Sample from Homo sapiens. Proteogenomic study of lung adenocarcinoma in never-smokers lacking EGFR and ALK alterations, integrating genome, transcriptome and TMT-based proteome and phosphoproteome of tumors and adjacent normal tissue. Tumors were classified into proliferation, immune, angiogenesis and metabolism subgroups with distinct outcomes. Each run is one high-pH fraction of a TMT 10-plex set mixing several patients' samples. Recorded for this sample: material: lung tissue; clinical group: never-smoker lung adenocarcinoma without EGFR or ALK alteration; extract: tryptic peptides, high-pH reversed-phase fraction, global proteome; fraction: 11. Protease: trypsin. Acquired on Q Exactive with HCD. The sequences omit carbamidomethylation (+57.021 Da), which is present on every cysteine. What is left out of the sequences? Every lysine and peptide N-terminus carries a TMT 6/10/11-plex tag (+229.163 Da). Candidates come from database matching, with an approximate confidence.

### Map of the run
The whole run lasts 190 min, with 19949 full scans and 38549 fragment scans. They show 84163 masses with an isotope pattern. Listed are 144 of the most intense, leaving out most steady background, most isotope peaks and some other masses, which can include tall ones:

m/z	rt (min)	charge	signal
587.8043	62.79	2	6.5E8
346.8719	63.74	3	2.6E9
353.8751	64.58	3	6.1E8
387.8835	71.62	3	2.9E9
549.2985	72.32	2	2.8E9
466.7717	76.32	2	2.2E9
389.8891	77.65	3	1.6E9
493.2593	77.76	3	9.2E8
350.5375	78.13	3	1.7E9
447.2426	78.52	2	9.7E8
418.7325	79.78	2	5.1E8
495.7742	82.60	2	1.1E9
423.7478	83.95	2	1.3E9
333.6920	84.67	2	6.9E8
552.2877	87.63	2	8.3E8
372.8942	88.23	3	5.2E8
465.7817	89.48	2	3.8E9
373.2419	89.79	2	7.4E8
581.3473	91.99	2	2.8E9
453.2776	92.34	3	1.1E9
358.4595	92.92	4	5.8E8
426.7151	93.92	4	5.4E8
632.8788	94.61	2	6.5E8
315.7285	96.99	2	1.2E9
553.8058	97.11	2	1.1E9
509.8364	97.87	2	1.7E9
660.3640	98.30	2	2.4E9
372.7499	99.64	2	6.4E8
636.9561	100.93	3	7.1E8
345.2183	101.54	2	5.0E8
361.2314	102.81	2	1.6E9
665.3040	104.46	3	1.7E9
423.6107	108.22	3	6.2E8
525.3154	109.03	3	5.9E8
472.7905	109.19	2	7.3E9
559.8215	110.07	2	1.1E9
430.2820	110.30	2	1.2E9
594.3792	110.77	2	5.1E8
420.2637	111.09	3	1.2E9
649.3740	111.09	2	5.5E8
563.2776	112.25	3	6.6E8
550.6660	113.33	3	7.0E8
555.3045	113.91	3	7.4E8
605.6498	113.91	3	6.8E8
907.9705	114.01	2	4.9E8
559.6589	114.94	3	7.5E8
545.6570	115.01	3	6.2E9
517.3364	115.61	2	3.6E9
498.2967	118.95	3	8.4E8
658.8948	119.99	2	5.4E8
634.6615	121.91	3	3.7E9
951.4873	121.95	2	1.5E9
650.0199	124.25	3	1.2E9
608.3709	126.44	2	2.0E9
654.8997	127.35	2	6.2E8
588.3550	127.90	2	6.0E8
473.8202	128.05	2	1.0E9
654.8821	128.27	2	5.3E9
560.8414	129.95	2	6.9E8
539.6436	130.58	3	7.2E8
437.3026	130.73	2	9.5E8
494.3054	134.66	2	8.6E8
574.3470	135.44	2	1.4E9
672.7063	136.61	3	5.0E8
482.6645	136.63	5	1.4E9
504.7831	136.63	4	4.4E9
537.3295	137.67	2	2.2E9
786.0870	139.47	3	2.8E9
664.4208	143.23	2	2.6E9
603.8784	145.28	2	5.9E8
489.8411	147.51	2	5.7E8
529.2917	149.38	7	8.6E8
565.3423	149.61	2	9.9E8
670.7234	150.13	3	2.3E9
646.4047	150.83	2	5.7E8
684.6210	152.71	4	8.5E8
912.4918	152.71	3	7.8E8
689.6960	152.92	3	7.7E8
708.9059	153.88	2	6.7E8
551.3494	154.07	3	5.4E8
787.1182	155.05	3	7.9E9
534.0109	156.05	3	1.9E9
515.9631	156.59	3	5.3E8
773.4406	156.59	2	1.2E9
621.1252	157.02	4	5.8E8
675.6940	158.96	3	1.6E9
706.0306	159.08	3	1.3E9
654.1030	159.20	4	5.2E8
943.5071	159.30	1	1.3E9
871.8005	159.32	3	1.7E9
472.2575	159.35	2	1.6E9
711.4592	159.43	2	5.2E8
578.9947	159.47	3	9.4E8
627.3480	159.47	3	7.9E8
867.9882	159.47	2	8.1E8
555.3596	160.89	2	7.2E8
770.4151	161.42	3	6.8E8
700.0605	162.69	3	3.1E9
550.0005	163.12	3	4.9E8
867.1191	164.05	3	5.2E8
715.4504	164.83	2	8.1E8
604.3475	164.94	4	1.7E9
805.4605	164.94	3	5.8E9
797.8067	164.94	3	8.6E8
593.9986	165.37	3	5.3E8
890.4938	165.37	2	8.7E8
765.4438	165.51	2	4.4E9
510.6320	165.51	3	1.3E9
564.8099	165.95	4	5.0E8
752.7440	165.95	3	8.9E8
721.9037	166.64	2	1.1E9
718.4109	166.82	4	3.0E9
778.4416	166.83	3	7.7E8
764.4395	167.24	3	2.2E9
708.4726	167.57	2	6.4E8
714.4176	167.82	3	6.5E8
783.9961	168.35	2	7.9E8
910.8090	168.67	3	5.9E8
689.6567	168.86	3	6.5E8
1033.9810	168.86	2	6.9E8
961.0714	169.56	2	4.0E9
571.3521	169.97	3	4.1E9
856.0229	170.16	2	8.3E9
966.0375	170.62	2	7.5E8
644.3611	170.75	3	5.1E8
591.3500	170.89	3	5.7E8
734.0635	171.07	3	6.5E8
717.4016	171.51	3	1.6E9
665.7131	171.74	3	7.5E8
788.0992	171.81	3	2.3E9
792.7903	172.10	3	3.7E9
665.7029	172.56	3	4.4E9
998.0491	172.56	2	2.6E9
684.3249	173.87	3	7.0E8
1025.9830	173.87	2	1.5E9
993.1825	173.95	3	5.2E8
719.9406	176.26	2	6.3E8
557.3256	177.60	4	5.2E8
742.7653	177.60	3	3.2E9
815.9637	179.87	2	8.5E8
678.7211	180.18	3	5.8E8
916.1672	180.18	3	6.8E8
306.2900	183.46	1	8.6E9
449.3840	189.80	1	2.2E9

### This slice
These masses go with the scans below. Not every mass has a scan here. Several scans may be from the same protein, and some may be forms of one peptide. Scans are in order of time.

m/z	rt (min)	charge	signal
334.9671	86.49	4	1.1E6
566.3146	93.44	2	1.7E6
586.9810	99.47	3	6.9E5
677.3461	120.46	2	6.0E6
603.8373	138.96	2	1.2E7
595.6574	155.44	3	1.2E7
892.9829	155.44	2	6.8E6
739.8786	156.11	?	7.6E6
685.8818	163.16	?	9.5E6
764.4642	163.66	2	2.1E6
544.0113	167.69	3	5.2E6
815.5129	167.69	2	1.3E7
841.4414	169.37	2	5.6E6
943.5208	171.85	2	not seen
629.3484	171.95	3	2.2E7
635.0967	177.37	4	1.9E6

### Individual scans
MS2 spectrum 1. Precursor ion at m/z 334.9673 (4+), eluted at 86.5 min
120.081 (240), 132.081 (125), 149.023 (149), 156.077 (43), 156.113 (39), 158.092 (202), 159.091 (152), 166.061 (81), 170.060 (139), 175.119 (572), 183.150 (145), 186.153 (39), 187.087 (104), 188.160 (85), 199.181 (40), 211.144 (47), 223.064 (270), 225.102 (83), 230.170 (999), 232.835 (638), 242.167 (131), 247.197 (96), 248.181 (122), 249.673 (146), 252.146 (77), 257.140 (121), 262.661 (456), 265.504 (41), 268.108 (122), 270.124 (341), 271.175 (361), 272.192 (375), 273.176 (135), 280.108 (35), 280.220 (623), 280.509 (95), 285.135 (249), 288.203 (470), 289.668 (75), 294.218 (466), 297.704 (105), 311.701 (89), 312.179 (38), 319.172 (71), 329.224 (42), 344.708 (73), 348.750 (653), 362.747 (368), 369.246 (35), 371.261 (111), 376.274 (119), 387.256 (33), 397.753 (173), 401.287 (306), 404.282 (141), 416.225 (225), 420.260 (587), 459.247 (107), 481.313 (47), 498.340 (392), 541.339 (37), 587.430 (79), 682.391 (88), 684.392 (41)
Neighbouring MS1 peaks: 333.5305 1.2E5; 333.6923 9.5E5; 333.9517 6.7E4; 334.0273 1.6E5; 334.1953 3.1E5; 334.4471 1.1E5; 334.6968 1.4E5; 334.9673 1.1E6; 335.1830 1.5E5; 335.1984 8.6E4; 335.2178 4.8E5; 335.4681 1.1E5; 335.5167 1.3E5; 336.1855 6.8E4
ID: KHDPLLR
Assignment confidence: 99%
From: Inositol polyphosphate 5-phosphatase K (INPP5K, Q9BT40)
Peak assignments:
120.081 240 unassigned
132.081 125 unassigned
149.023 149 unassigned
156.077 43 unassigned
156.113 39 unassigned
158.092 202 y1-NH3
159.091 152 unassigned
166.061 81 unassigned
170.060 139 unassigned
175.119 572 y1
183.150 145 unassigned
186.153 39 unassigned
187.087 104 unassigned
188.160 85 unassigned
199.181 40 unassigned
211.144 47 unassigned
223.064 270 unassigned
225.102 83 unassigned
230.170 999 cleaved tag
232.835 638 unassigned
242.167 131 b2³⁺
247.197 96 unassigned
248.181 122 unassigned
249.673 146 y4²⁺
252.146 77 unassigned
257.140 121 unassigned
262.661 456 unassigned
265.504 41 unassigned
268.108 122 unassigned
270.124 341 unassigned
271.175 361 y2-NH3
272.192 375 unassigned
273.176 135 unassigned
280.108 35 unassigned
280.220 623 unassigned
280.509 95 b3³⁺
285.135 249 unassigned
288.203 470 y2
289.668 75 unassigned
294.218 466 b1²⁺
297.704 105 unassigned
311.701 89 unassigned
312.179 38 unassigned
319.172 71 unassigned
329.224 42 unassigned
344.708 73 unassigned
348.750 653 unassigned
362.747 368 b2²⁺
369.246 35 unassigned
371.261 111 unassigned
376.274 119 unassigned
387.256 33 unassigned
397.753 173 unassigned
401.287 306 y3
404.282 141 unassigned
416.225 225 unassigned
420.260 587 b3²⁺
459.247 107 unassigned
481.313 47 y4-NH3
498.340 392 y4
541.339 37 unassigned
587.430 79 b1
682.391 88 unassigned
684.392 41 unassigned

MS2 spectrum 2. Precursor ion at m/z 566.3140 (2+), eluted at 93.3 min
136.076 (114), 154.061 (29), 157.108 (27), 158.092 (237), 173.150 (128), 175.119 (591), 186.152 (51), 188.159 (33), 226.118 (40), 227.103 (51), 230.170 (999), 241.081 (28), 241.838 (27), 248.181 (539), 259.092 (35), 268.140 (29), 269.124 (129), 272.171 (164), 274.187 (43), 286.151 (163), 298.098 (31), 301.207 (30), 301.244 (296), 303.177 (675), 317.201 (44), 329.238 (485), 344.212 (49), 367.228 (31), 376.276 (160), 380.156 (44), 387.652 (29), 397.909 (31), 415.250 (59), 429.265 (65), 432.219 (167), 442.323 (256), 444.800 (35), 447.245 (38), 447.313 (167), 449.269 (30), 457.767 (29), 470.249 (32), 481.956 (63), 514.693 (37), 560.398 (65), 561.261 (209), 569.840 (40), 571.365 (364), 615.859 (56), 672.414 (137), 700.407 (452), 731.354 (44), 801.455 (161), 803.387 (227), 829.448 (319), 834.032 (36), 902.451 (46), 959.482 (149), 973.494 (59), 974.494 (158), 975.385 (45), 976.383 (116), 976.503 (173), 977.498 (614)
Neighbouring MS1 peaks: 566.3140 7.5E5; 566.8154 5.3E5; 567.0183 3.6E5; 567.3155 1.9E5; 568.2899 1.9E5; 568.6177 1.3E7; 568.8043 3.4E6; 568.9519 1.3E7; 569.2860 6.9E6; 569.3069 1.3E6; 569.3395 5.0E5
ID: VIEEEQR
Assignment confidence: 99%
From: cGMP-inhibited 3',5'-cyclic phosphodiesterase 3A (PDE3A, Q14432)
Peak assignments:
136.076 114 unassigned
154.061 29 unassigned
157.108 27 y1-H2O
158.092 237 y1-NH3
173.150 128 unassigned
175.119 591 y1
186.152 51 unassigned
188.159 33 unassigned
226.118 40 unassigned
227.103 51 unassigned
230.170 999 cleaved tag
241.081 28 int EE-H2O
241.838 27 unassigned
248.181 539 unassigned
259.092 35 int EE
268.140 29 unassigned
269.124 129 unassigned
272.171 164 unassigned
274.187 43 unassigned
286.151 163 y2-NH3
298.098 31 unassigned
301.207 30 unassigned
301.244 296 a1
303.177 675 y2
317.201 44 unassigned
329.238 485 b1
344.212 49 unassigned
367.228 31 unassigned
376.276 160 unassigned
380.156 44 unassigned
387.652 29 unassigned
397.909 31 unassigned
415.250 59 unassigned
429.265 65 unassigned
432.219 167 y3
442.323 256 b2
444.800 35 unassigned
447.245 38 unassigned
447.313 167 unassigned
449.269 30 unassigned
457.767 29 unassigned
470.249 32 unassigned
481.956 63 unassigned
514.693 37 unassigned
560.398 65 unassigned
561.261 209 y4
569.840 40 unassigned
571.365 364 b3
615.859 56 unassigned
672.414 137 a4
700.407 452 b4
731.354 44 unassigned
801.455 161 a5
803.387 227 y6
829.448 319 b5
834.032 36 unassigned
902.451 46 unassigned
959.482 149 unassigned
973.494 59 unassigned
974.494 158 unassigned
975.385 45 unassigned
976.383 116 unassigned
976.503 173 unassigned
977.498 614 unassigned

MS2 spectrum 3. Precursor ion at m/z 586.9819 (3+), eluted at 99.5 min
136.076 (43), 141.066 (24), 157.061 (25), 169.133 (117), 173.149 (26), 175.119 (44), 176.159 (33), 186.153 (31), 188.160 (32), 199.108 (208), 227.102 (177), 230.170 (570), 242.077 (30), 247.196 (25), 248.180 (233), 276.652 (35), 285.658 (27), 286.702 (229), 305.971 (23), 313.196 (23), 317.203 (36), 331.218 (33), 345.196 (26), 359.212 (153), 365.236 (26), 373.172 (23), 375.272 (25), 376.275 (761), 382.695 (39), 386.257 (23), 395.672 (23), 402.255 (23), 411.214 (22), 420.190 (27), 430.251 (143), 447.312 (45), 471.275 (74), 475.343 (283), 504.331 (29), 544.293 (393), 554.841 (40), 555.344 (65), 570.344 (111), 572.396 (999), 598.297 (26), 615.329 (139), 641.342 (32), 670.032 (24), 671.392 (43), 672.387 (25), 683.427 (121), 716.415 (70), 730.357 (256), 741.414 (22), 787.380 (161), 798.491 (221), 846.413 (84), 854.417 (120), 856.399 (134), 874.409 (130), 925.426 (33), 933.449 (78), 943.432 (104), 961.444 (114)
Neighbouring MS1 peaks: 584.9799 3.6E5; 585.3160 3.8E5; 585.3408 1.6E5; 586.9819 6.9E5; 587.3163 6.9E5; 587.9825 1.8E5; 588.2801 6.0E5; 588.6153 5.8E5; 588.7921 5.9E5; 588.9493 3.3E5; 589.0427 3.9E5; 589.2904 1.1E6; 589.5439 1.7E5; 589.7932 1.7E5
ID: EANAN(deam)GSSPEPVK
Assignment confidence: 99%
From: MAP7 domain-containing protein 1 (MAP7D1, Q3KQU3)
Peak assignments:
136.076 43 unassigned
141.066 24 unassigned
157.061 25 unassigned
169.133 117 unassigned
173.149 26 unassigned
175.119 44 unassigned
176.159 33 unassigned
186.153 31 unassigned
188.160 32 unassigned
199.108 208 int PE-CO
227.102 177 int PE
230.170 570 cleaved tag
242.077 30 unassigned
247.196 25 unassigned
248.180 233 unassigned
276.652 35 unassigned
285.658 27 unassigned
286.702 229 y3²⁺
305.971 23 unassigned
313.196 23 unassigned
317.203 36 unassigned
331.218 33 a1
345.196 26 unassigned
359.212 153 b1
365.236 26 unassigned
373.172 23 unassigned
375.272 25 unassigned
376.275 761 y1
382.695 39 unassigned
386.257 23 unassigned
395.672 23 unassigned
402.255 23 a2
411.214 22 unassigned
420.190 27 unassigned
430.251 143 b2
447.312 45 unassigned
471.275 74 unassigned
475.343 283 y2
504.331 29 unassigned
544.293 393 b3
554.841 40 unassigned
555.344 65 unassigned
570.344 111 unassigned
572.396 999 y3
598.297 26 b4-NH3
615.329 139 b4
641.342 32 unassigned
670.032 24 unassigned
671.392 43 unassigned
672.387 25 unassigned
683.427 121 y4-H2O
716.415 70 unassigned
730.357 256 b5
741.414 22 unassigned
787.380 161 b6
798.491 221 y5
846.413 84 a7
854.417 120 unassigned
856.399 134 b7-H2O
874.409 130 b7
925.426 33 unassigned
933.449 78 a8
943.432 104 b8-H2O
961.444 114 b8

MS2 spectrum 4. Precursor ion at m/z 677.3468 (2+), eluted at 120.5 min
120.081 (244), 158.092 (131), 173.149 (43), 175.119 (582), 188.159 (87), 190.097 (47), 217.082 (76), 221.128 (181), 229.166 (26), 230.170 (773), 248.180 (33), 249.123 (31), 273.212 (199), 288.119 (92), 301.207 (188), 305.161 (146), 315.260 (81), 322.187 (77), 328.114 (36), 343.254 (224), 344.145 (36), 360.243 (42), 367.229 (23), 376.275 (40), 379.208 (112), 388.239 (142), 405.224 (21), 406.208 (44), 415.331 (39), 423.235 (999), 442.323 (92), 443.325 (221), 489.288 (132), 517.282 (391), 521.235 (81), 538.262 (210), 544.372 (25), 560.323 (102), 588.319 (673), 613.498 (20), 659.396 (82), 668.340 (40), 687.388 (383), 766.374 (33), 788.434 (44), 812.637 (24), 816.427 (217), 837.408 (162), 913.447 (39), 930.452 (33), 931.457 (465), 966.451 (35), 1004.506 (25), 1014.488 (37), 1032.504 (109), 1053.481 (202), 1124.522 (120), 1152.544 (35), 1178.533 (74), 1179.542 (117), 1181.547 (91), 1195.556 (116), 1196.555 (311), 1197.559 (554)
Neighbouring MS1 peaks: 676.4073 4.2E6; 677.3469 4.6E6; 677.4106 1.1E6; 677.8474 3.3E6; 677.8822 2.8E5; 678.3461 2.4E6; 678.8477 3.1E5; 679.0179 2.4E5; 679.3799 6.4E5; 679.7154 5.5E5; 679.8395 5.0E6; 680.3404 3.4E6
ID: ASEAVEDTFR
Assignment confidence: 99%
From: Chondroitin sulfate proteoglycan 4 (CSPG4, Q6UVK1)
Peak assignments:
120.081 244 imm F
158.092 131 y1-NH3
173.149 43 unassigned
175.119 582 y1
188.159 87 unassigned
190.097 47 unassigned
217.082 76 int SE
221.128 181 int TF-CO
229.166 26 unassigned
230.170 773 cleaved tag
248.180 33 unassigned
249.123 31 int TF
273.212 199 a1
288.119 92 int SEA
301.207 188 b1
305.161 146 y2-NH3
315.260 81 unassigned
322.187 77 y2
328.114 36 unassigned
343.254 224 unassigned
344.145 36 int VED
360.243 42 a2
367.229 23 unassigned
376.275 40 unassigned
379.208 112 unassigned
388.239 142 b2
405.224 21 y3-H2O
406.208 44 y3-NH3
415.331 39 unassigned
423.235 999 y3
442.323 92 unassigned
443.325 221 unassigned
489.288 132 a3
517.282 391 b3
521.235 81 y4-NH3
538.262 210 y4
544.372 25 unassigned
560.323 102 a4
588.319 673 b4
613.498 20 unassigned
659.396 82 a5
668.340 40 precursor-H2O²⁺
687.388 383 b5
766.374 33 y6
788.434 44 a6
812.637 24 unassigned
816.427 217 b6
837.408 162 y7
913.447 39 b7-H2O
930.452 33 unassigned
931.457 465 b7
966.451 35 y8
1004.506 25 a8
1014.488 37 b8-H2O
1032.504 109 b8
1053.481 202 y9
1124.522 120 unassigned
1152.544 35 unassigned
1178.533 74 unassigned
1179.542 117 unassigned
1181.547 91 unassigned
1195.556 116 unassigned
1196.555 311 unassigned
1197.559 554 unassigned

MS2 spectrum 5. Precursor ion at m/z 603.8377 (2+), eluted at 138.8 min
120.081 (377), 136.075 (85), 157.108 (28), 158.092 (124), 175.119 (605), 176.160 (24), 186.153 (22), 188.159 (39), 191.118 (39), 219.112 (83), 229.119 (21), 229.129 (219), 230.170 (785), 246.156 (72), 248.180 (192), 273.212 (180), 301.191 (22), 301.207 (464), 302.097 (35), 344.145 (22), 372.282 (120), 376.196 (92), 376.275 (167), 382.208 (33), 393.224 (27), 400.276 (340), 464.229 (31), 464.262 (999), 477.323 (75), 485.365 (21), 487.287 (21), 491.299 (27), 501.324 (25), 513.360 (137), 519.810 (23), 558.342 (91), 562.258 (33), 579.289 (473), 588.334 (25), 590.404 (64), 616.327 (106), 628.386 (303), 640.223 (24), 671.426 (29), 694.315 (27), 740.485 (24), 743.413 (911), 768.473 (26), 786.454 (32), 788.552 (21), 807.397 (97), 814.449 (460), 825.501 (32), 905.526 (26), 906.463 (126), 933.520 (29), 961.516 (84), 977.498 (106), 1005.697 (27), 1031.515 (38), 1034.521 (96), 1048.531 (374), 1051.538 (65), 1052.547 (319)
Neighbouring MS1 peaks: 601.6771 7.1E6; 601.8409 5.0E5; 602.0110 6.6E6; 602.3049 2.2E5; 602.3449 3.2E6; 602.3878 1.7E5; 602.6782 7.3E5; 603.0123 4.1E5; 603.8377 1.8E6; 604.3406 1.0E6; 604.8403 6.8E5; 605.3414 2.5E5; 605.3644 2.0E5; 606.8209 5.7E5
ID: AVIDDAFAR
Assignment confidence: 99%
From: Matrix metalloproteinase-9 (MMP9, P14780)
Peak assignments:
120.081 377 imm F
136.075 85 unassigned
157.108 28 y1-H2O
158.092 124 y1-NH3
175.119 605 y1
176.160 24 unassigned
186.153 22 unassigned
188.159 39 unassigned
191.118 39 int AF-CO
219.112 83 int AF
229.119 21 int ID
229.129 219 y2-NH3
230.170 785 cleaved tag
246.156 72 y2
248.180 192 unassigned
273.212 180 a1
301.191 22 unassigned
301.207 464 b1
302.097 35 int DDA
344.145 22 int IDD
372.282 120 a2
376.196 92 y3-NH3
376.275 167 unassigned
382.208 33 unassigned
393.224 27 y3
400.276 340 b2
464.229 31 unassigned
464.262 999 y4
477.323 75 unassigned
485.365 21 a3
487.287 21 unassigned
491.299 27 unassigned
501.324 25 unassigned
513.360 137 b3
519.810 23 unassigned
558.342 91 unassigned
562.258 33 y5-NH3
579.289 473 y5
588.334 25 unassigned
590.404 64 unassigned
616.327 106 unassigned
628.386 303 b4
640.223 24 unassigned
671.426 29 unassigned
694.315 27 y6
740.485 24 unassigned
743.413 911 b5
768.473 26 unassigned
786.454 32 a6
788.552 21 unassigned
807.397 97 y7
814.449 460 b6
825.501 32 unassigned
905.526 26 unassigned
906.463 126 y8
933.520 29 a7
961.516 84 b7
977.498 106 unassigned
1005.697 27 unassigned
1031.515 38 unassigned
1034.521 96 unassigned
1048.531 374 unassigned
1051.538 65 unassigned
1052.547 319 unassigned

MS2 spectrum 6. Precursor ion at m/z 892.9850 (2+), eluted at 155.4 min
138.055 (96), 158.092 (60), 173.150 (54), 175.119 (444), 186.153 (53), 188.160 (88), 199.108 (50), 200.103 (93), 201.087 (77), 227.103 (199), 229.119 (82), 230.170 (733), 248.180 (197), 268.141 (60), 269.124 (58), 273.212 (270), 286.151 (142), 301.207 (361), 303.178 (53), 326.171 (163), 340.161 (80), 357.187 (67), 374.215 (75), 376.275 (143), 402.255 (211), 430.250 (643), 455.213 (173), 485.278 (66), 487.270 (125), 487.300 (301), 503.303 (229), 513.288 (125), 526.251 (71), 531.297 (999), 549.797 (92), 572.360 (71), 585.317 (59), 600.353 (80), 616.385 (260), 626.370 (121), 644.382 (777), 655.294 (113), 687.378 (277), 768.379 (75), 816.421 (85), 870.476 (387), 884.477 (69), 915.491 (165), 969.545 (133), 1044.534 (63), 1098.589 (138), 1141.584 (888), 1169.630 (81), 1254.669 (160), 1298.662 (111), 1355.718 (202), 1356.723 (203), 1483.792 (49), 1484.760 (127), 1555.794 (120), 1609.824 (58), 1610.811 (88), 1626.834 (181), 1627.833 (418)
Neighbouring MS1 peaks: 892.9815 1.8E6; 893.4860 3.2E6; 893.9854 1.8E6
ID: AETLPEVEAELAQR
Assignment confidence: 99%
From: Liprin-alpha-1 (PPFIA1, Q13136) (or a close relative)
Peak assignments:
138.055 96 unassigned
158.092 60 y1-NH3
173.150 54 unassigned
175.119 444 y1
186.153 53 unassigned
188.160 88 unassigned
199.108 50 int PE-CO
200.103 93 int AQ
201.087 77 int EA
227.103 199 int PE
229.119 82 int EV
230.170 733 cleaved tag
248.180 197 unassigned
268.141 60 unassigned
269.124 58 unassigned
273.212 270 a1
286.151 142 y2-NH3
301.207 361 b1
303.178 53 y2
326.171 163 int PEV
340.161 80 unassigned
357.187 67 y3-NH3
374.215 75 y3
376.275 143 unassigned
402.255 211 a2
430.250 643 b2
455.213 173 int PEVE
485.278 66 unassigned
487.270 125 unassigned
487.300 301 y4
503.303 229 a3
513.288 125 b3-H2O
526.251 71 int PEVEA
531.297 999 b3
549.797 92 unassigned
572.360 71 unassigned
585.317 59 unassigned
600.353 80 unassigned
616.385 260 a4
626.370 121 b4-H2O
644.382 777 b4
655.294 113 int PEVEAE
687.378 277 y6
768.379 75 unassigned
816.421 85 y7
870.476 387 b6
884.477 69 precursor-NH3²⁺
915.491 165 y8
969.545 133 b7
1044.534 63 y9
1098.589 138 b8
1141.584 888 y10
1169.630 81 b9
1254.669 160 y11
1298.662 111 b10
1355.718 202 y12
1356.723 203 y12 M+1
1483.792 49 unassigned
1484.760 127 y13
1555.794 120 unassigned
1609.824 58 unassigned
1610.811 88 unassigned
1626.834 181 unassigned
1627.833 418 unassigned

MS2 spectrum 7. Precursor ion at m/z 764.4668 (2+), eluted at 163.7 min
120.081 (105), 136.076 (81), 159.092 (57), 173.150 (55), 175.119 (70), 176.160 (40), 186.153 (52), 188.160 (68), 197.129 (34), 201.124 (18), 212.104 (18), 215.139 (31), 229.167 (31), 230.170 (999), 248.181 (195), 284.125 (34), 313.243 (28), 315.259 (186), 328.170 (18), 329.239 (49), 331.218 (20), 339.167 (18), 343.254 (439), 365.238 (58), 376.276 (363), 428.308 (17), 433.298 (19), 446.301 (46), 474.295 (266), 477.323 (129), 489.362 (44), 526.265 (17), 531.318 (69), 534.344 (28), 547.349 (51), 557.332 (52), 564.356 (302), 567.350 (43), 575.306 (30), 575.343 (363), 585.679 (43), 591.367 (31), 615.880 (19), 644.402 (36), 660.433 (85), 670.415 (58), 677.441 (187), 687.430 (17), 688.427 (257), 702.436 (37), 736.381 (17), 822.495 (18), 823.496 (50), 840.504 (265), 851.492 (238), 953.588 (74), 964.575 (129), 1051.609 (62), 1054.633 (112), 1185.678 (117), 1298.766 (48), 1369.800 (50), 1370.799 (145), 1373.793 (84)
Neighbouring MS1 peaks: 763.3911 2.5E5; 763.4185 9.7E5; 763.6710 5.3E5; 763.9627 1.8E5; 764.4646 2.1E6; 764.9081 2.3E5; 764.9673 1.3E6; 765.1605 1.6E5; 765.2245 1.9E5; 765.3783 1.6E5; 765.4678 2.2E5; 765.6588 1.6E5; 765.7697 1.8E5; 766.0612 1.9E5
ID: LMTIYLSTK
Assignment confidence: 99%
From: Ubiquitin conjugation factor E4 A (UBE4A, Q14139)
Peak assignments:
120.081 105 unassigned
136.076 81 imm Y
159.092 57 unassigned
173.150 55 unassigned
175.119 70 unassigned
176.160 40 unassigned
186.153 52 unassigned
188.160 68 unassigned
197.129 34 int TI-H2O
201.124 18 int LS
212.104 18 unassigned
215.139 31 int TI
229.167 31 unassigned
230.170 999 cleaved tag
248.181 195 unassigned
284.125 34 unassigned
313.243 28 unassigned
315.259 186 a1
328.170 18 unassigned
329.239 49 unassigned
331.218 20 unassigned
339.167 18 unassigned
343.254 439 b1
365.238 58 unassigned
376.276 363 y1
428.308 17 unassigned
433.298 19 unassigned
446.301 46 a2
474.295 266 b2
477.323 129 y2
489.362 44 unassigned
526.265 17 unassigned
531.318 69 unassigned
534.344 28 unassigned
547.349 51 a3
557.332 52 b3-H2O
564.356 302 y3
567.350 43 unassigned
575.306 30 unassigned
575.343 363 b3
585.679 43 unassigned
591.367 31 unassigned
615.880 19 unassigned
644.402 36 unassigned
660.433 85 a4
670.415 58 b4-H2O
677.441 187 y4
687.430 17 unassigned
688.427 257 b4
702.436 37 unassigned
736.381 17 unassigned
822.495 18 y5-H2O
823.496 50 a5
840.504 265 y5
851.492 238 b5
953.588 74 y6
964.575 129 b6
1051.609 62 b7
1054.633 112 y7
1185.678 117 y8
1298.766 48 unassigned
1369.800 50 unassigned
1370.799 145 unassigned
1373.793 84 unassigned

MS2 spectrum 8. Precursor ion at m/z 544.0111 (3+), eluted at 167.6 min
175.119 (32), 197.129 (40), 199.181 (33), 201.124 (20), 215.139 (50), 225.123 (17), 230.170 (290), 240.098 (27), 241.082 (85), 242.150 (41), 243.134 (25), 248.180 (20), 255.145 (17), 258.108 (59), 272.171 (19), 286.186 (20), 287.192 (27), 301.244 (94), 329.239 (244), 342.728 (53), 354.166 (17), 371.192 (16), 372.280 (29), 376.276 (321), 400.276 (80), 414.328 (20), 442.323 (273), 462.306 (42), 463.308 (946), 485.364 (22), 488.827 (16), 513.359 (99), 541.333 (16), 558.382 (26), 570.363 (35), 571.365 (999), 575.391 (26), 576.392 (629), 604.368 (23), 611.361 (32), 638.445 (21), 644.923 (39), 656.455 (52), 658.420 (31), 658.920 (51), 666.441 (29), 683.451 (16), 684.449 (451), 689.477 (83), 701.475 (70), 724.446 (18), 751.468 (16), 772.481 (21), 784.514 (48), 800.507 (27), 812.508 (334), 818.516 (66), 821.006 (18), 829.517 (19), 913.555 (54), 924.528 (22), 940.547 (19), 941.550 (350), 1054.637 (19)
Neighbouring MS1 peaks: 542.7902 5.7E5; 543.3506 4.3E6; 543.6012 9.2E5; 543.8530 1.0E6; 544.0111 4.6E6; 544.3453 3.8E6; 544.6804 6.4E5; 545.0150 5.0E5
ID: VIELQEIISK
Assignment confidence: 99%
From: Liprin-alpha-1 (PPFIA1, Q13136)
Peak assignments:
175.119 32 unassigned
197.129 40 unassigned
199.181 33 unassigned
201.124 20 int IS
215.139 50 int IE-CO
225.123 17 int IE-H2O
230.170 290 cleaved tag
240.098 27 int QE-H2O
241.082 85 unassigned
242.150 41 int LQ
243.134 25 int IE
248.180 20 unassigned
255.145 17 unassigned
258.108 59 int QE
272.171 19 unassigned
286.186 20 unassigned
287.192 27 unassigned
301.244 94 a1
329.239 244 b1
342.728 53 unassigned
354.166 17 unassigned
371.192 16 int ELQ
372.280 29 unassigned
376.276 321 y1
400.276 80 unassigned
414.328 20 a2
442.323 273 b2
462.306 42 unassigned
463.308 946 y2
485.364 22 unassigned
488.827 16 unassigned
513.359 99 unassigned
541.333 16 unassigned
558.382 26 y3-H2O
570.363 35 unassigned
571.365 999 b3
575.391 26 unassigned
576.392 629 y3
604.368 23 unassigned
611.361 32 unassigned
638.445 21 unassigned
644.923 39 unassigned
656.455 52 a4
658.420 31 unassigned
658.920 51 unassigned
666.441 29 b4-H2O
683.451 16 unassigned
684.449 451 b4
689.477 83 y4
701.475 70 unassigned
724.446 18 unassigned
751.468 16 unassigned
772.481 21 unassigned
784.514 48 a5
800.507 27 y5-H2O
812.508 334 b5
818.516 66 y5
821.006 18 unassigned
829.517 19 unassigned
913.555 54 a6
924.528 22 b6-NH3
940.547 19 unassigned
941.550 350 b6
1054.637 19 b7

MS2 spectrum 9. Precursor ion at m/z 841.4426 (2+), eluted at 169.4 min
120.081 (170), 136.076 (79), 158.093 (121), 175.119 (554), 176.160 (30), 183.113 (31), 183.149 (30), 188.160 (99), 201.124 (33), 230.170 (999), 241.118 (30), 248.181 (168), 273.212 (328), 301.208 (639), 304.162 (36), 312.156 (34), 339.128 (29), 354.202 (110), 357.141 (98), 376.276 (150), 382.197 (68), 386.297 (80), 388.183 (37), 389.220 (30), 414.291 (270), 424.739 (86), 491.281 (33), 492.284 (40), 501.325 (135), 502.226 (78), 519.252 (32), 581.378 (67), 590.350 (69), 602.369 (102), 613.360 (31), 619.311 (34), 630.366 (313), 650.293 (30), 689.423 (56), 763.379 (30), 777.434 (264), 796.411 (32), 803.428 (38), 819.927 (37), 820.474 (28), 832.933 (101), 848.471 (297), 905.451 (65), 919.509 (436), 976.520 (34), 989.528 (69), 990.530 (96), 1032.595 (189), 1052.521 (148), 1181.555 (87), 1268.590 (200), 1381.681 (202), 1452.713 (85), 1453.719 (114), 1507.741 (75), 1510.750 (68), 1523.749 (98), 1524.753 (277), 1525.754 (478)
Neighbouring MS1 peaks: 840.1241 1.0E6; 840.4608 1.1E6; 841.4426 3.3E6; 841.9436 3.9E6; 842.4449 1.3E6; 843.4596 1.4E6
ID: ALSEFAALMNTER
Assignment confidence: 99%
From: CD109 antigen (CD109, Q6YHK3)
Peak assignments:
120.081 170 imm F
136.076 79 unassigned
158.093 121 y1-NH3
175.119 554 y1
176.160 30 unassigned
183.113 31 int LS-H2O
183.149 30 unassigned
188.160 99 unassigned
201.124 33 int LS
230.170 999 cleaved tag
241.118 30 unassigned
248.181 168 unassigned
273.212 328 a1
301.208 639 b1
304.162 36 y2
312.156 34 unassigned
339.128 29 unassigned
354.202 110 unassigned
357.141 98 unassigned
376.276 150 unassigned
382.197 68 unassigned
386.297 80 a2
388.183 37 y3-NH3
389.220 30 unassigned
414.291 270 b2
424.739 86 unassigned
491.281 33 unassigned
492.284 40 unassigned
501.325 135 b3
502.226 78 y4-NH3
519.252 32 y4
581.378 67 unassigned
590.350 69 unassigned
602.369 102 a4
613.360 31 unassigned
619.311 34 unassigned
630.366 313 b4
650.293 30 y5
689.423 56 unassigned
763.379 30 y6
777.434 264 b5
796.411 32 unassigned
803.428 38 unassigned
819.927 37 unassigned
820.474 28 a6
832.933 101 precursor-NH3²⁺
848.471 297 b6
905.451 65 y8
919.509 436 b7
976.520 34 unassigned
989.528 69 unassigned
990.530 96 unassigned
1032.595 189 b8
1052.521 148 y9
1181.555 87 y10
1268.590 200 y11
1381.681 202 y12
1452.713 85 unassigned
1453.719 114 unassigned
1507.741 75 unassigned
1510.750 68 unassigned
1523.749 98 unassigned
1524.753 277 unassigned
1525.754 478 unassigned

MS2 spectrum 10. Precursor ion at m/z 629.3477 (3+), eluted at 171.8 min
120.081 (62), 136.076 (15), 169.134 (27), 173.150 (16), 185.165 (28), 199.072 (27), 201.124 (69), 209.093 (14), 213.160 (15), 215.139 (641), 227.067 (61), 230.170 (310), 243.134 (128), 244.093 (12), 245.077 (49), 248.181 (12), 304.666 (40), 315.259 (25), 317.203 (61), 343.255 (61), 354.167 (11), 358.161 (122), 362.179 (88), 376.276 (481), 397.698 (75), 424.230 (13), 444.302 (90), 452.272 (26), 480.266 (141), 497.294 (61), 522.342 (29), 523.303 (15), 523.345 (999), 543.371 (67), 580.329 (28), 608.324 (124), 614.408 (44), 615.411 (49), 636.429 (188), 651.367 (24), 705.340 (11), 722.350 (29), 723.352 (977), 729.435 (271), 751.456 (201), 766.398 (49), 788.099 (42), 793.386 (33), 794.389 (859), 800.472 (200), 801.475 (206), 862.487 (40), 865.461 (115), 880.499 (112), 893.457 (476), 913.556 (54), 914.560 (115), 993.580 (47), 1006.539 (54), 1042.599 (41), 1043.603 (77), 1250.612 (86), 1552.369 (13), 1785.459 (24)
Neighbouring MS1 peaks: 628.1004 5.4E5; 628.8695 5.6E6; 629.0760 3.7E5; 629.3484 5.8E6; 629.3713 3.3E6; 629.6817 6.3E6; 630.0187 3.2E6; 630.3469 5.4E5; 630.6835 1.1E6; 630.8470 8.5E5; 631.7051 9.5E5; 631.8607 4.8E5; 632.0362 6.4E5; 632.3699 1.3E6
ID: SYQDAVLEDIFK
Assignment confidence: 99%
From: Peptidyl-prolyl cis-trans isomerase FKBP7 (FKBP7, Q9Y680)
Peak assignments:
120.081 62 imm F
136.076 15 imm Y
169.134 27 unassigned
173.150 16 unassigned
185.165 28 int VL-CO
199.072 27 unassigned
201.124 69 unassigned
209.093 14 unassigned
213.160 15 int VL
215.139 641 int LE-CO
227.067 61 int ED-H2O
230.170 310 cleaved tag
243.134 128 int LE
244.093 12 int QD
245.077 49 int ED
248.181 12 unassigned
304.666 40 unassigned
315.259 25 unassigned
317.203 61 b1
343.255 61 unassigned
354.167 11 unassigned
358.161 122 int LED
362.179 88 unassigned
376.276 481 y1
397.698 75 unassigned
424.230 13 unassigned
444.302 90 unassigned
452.272 26 a2
480.266 141 b2
497.294 61 y6²⁺
522.342 29 unassigned
523.303 15 unassigned
523.345 999 y2
543.371 67 unassigned
580.329 28 a3
608.324 124 b3
614.408 44 unassigned
615.411 49 unassigned
636.429 188 y3
651.367 24 unassigned
705.340 11 b4-H2O
722.350 29 unassigned
723.352 977 b4
729.435 271 unassigned
751.456 201 y4
766.398 49 a5
788.099 42 unassigned
793.386 33 unassigned
794.389 859 b5
800.472 200 unassigned
801.475 206 unassigned
862.487 40 y5-H2O
865.461 115 a6
880.499 112 y5
893.457 476 b6
913.556 54 unassigned
914.560 115 unassigned
993.580 47 y6
1006.539 54 b7
1042.599 41 unassigned
1043.603 77 unassigned
1250.612 86 b9
1552.369 13 unassigned
1785.459 24 unassigned

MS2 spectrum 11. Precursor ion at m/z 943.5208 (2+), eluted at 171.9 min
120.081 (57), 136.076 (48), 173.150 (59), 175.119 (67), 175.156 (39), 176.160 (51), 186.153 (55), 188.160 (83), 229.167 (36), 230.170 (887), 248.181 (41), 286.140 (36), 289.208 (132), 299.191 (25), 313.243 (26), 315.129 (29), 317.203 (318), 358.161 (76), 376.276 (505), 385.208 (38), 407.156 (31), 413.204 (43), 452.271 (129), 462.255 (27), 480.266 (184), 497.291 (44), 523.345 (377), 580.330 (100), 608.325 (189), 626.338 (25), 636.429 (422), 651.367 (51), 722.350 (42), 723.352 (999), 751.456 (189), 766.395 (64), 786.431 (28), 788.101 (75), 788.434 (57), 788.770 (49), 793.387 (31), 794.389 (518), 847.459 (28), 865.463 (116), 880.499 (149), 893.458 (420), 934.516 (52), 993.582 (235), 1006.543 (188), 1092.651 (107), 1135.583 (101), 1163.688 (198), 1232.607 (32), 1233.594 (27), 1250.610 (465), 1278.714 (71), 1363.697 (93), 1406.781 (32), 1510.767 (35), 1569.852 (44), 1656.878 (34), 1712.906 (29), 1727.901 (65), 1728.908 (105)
Same neutral mass as scan 10, at another charge and at about the same time. The peaks in common include scan 10's b9, y1, y2, y3, y4, y5, y6 and y6²⁺.
ID: SYQDAVLEDIFK
Assignment confidence: 99%
From: Peptidyl-prolyl cis-trans isomerase FKBP7 (FKBP7, Q9Y680)
Peak assignments:
120.081 57 imm F
136.076 48 imm Y
173.150 59 unassigned
175.119 67 unassigned
175.156 39 unassigned
176.160 51 unassigned
186.153 55 unassigned
188.160 83 unassigned
229.167 36 unassigned
230.170 887 cleaved tag
248.181 41 unassigned
286.140 36 int DAV
289.208 132 a1
299.191 25 unassigned
313.243 26 unassigned
315.129 29 int QDA
317.203 318 b1
358.161 76 int LED
376.276 505 y1
385.208 38 unassigned
407.156 31 int YQD
413.204 43 unassigned
452.271 129 a2
462.255 27 b2-H2O
480.266 184 b2
497.291 44 y6²⁺
523.345 377 y2
580.330 100 a3
608.325 189 b3
626.338 25 unassigned
636.429 422 y3
651.367 51 unassigned
722.350 42 unassigned
723.352 999 b4
751.456 189 y4
766.395 64 a5
786.431 28 unassigned
788.101 75 unassigned
788.434 57 unassigned
788.770 49 unassigned
793.387 31 unassigned
794.389 518 b5
847.459 28 unassigned
865.463 116 a6
880.499 149 y5
893.458 420 b6
934.516 52 precursor-H2O²⁺
993.582 235 y6
1006.543 188 b7
1092.651 107 y7
1135.583 101 b8
1163.688 198 y8
1232.607 32 b9-H2O
1233.594 27 b9-NH3
1250.610 465 b9
1278.714 71 y9
1363.697 93 b10
1406.781 32 y10
1510.767 35 b11
1569.852 44 unassigned
1656.878 34 unassigned
1712.906 29 unassigned
1727.901 65 unassigned
1728.908 105 unassigned

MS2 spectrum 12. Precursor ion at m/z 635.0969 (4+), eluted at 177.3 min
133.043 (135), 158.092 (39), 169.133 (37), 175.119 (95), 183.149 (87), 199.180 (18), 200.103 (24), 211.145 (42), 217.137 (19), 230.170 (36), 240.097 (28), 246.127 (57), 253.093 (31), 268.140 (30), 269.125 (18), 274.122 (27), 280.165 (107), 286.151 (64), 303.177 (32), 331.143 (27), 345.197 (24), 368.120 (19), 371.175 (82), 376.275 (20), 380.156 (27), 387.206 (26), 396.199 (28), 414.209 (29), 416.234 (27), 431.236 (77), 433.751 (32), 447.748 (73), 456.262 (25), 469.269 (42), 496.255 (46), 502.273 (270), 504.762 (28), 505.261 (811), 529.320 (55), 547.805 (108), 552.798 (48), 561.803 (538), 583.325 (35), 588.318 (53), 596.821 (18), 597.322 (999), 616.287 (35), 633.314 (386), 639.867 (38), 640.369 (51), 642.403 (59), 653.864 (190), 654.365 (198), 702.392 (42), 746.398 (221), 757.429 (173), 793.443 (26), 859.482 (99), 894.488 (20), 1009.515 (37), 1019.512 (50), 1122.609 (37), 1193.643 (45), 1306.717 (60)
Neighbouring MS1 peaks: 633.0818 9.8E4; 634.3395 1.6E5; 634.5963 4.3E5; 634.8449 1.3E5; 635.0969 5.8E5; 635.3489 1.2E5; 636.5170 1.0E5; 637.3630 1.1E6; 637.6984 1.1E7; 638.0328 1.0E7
ID: DALLDHDLALPLCLLMAQQR via the M+2 peak
Assignment confidence: 99%
From: THO complex subunit 2 (THOC2, Q8NI27)
Peak assignments:
133.043 135 imm C(cam)
158.092 39 y1-NH3
169.133 37 unassigned
175.119 95 y1
183.149 87 int LP-CO
199.180 18 unassigned
200.103 24 int AQ
211.145 42 int LP
217.137 19 unassigned
230.170 36 cleaved tag
240.097 28 unassigned
246.127 57 int LC-CO
253.093 31 int DH
268.140 30 unassigned
269.125 18 unassigned
274.122 27 int LC
280.165 107 unassigned
286.151 64 y2-NH3
303.177 32 y2
331.143 27 int MAQ
345.197 24 b1
368.120 19 int DHD
371.175 82 int PLC
376.275 20 unassigned
380.156 27 unassigned
387.206 26 int LCL
396.199 28 unassigned
414.209 29 y3-NH3
416.234 27 b2
431.236 77 y3
433.751 32 unassigned
447.748 73 b6²⁺
456.262 25 unassigned
469.269 42 unassigned
496.255 46 b7-H2O²⁺
502.273 270 y4
504.762 28 unassigned
505.261 811 b7²⁺
529.320 55 b3
547.805 108 unassigned
552.798 48 b8-H2O²⁺
561.803 538 b8²⁺
583.325 35 unassigned
588.318 53 b9-H2O²⁺
596.821 18 unassigned
597.322 999 b9²⁺
616.287 35 y5-NH3
633.314 386 y5
639.867 38 unassigned
640.369 51 unassigned
642.403 59 b4
653.864 190 b10²⁺
654.365 198 b10²⁺ M+1
702.392 42 b11²⁺
746.398 221 y6
757.429 173 b5
793.443 26 unassigned
859.482 99 y7
894.488 20 b6
1009.515 37 b7
1019.512 50 y8
1122.609 37 b8
1193.643 45 b9
1306.717 60 b10

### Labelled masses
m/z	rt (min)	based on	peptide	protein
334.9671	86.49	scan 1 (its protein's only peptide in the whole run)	KHDPLLR	INPP5K (rests on one peptide)
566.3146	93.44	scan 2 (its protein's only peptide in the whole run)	VIEEEQR	PDE3A (rests on one peptide)
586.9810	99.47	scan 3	EANAN(deam)GSSPEPVK	MAP7D1
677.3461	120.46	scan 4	ASEAVEDTFR	CSPG4
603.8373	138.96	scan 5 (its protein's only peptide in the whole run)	AVIDDAFAR	MMP9 (rests on one peptide)
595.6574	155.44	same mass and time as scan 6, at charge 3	AETLPEVEAELAQR	PPFIA1 (or a close relative)
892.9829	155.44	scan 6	AETLPEVEAELAQR	PPFIA1 (or a close relative)
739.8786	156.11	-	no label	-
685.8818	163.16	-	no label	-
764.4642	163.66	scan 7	LMTIYLSTK	UBE4A
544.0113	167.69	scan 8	VIELQEIISK	PPFIA1
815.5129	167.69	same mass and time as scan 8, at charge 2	VIELQEIISK	PPFIA1
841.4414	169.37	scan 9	ALSEFAALMNTER	CD109
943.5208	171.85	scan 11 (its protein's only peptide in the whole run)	SYQDAVLEDIFK	FKBP7 (rests on one peptide)
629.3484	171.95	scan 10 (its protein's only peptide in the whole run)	SYQDAVLEDIFK	FKBP7 (rests on one peptide)
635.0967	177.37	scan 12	DALLDHDLALPLCLLMAQQR via the M+2 peak	THOC2

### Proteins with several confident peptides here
- Scans 6 and 8: 2 peptides of Liprin-alpha-1 (PPFIA1, Q13136). These scans cover residues 252-261 and 385-398 of its 1202 residues. 1 of the peptides could also come from a close relative.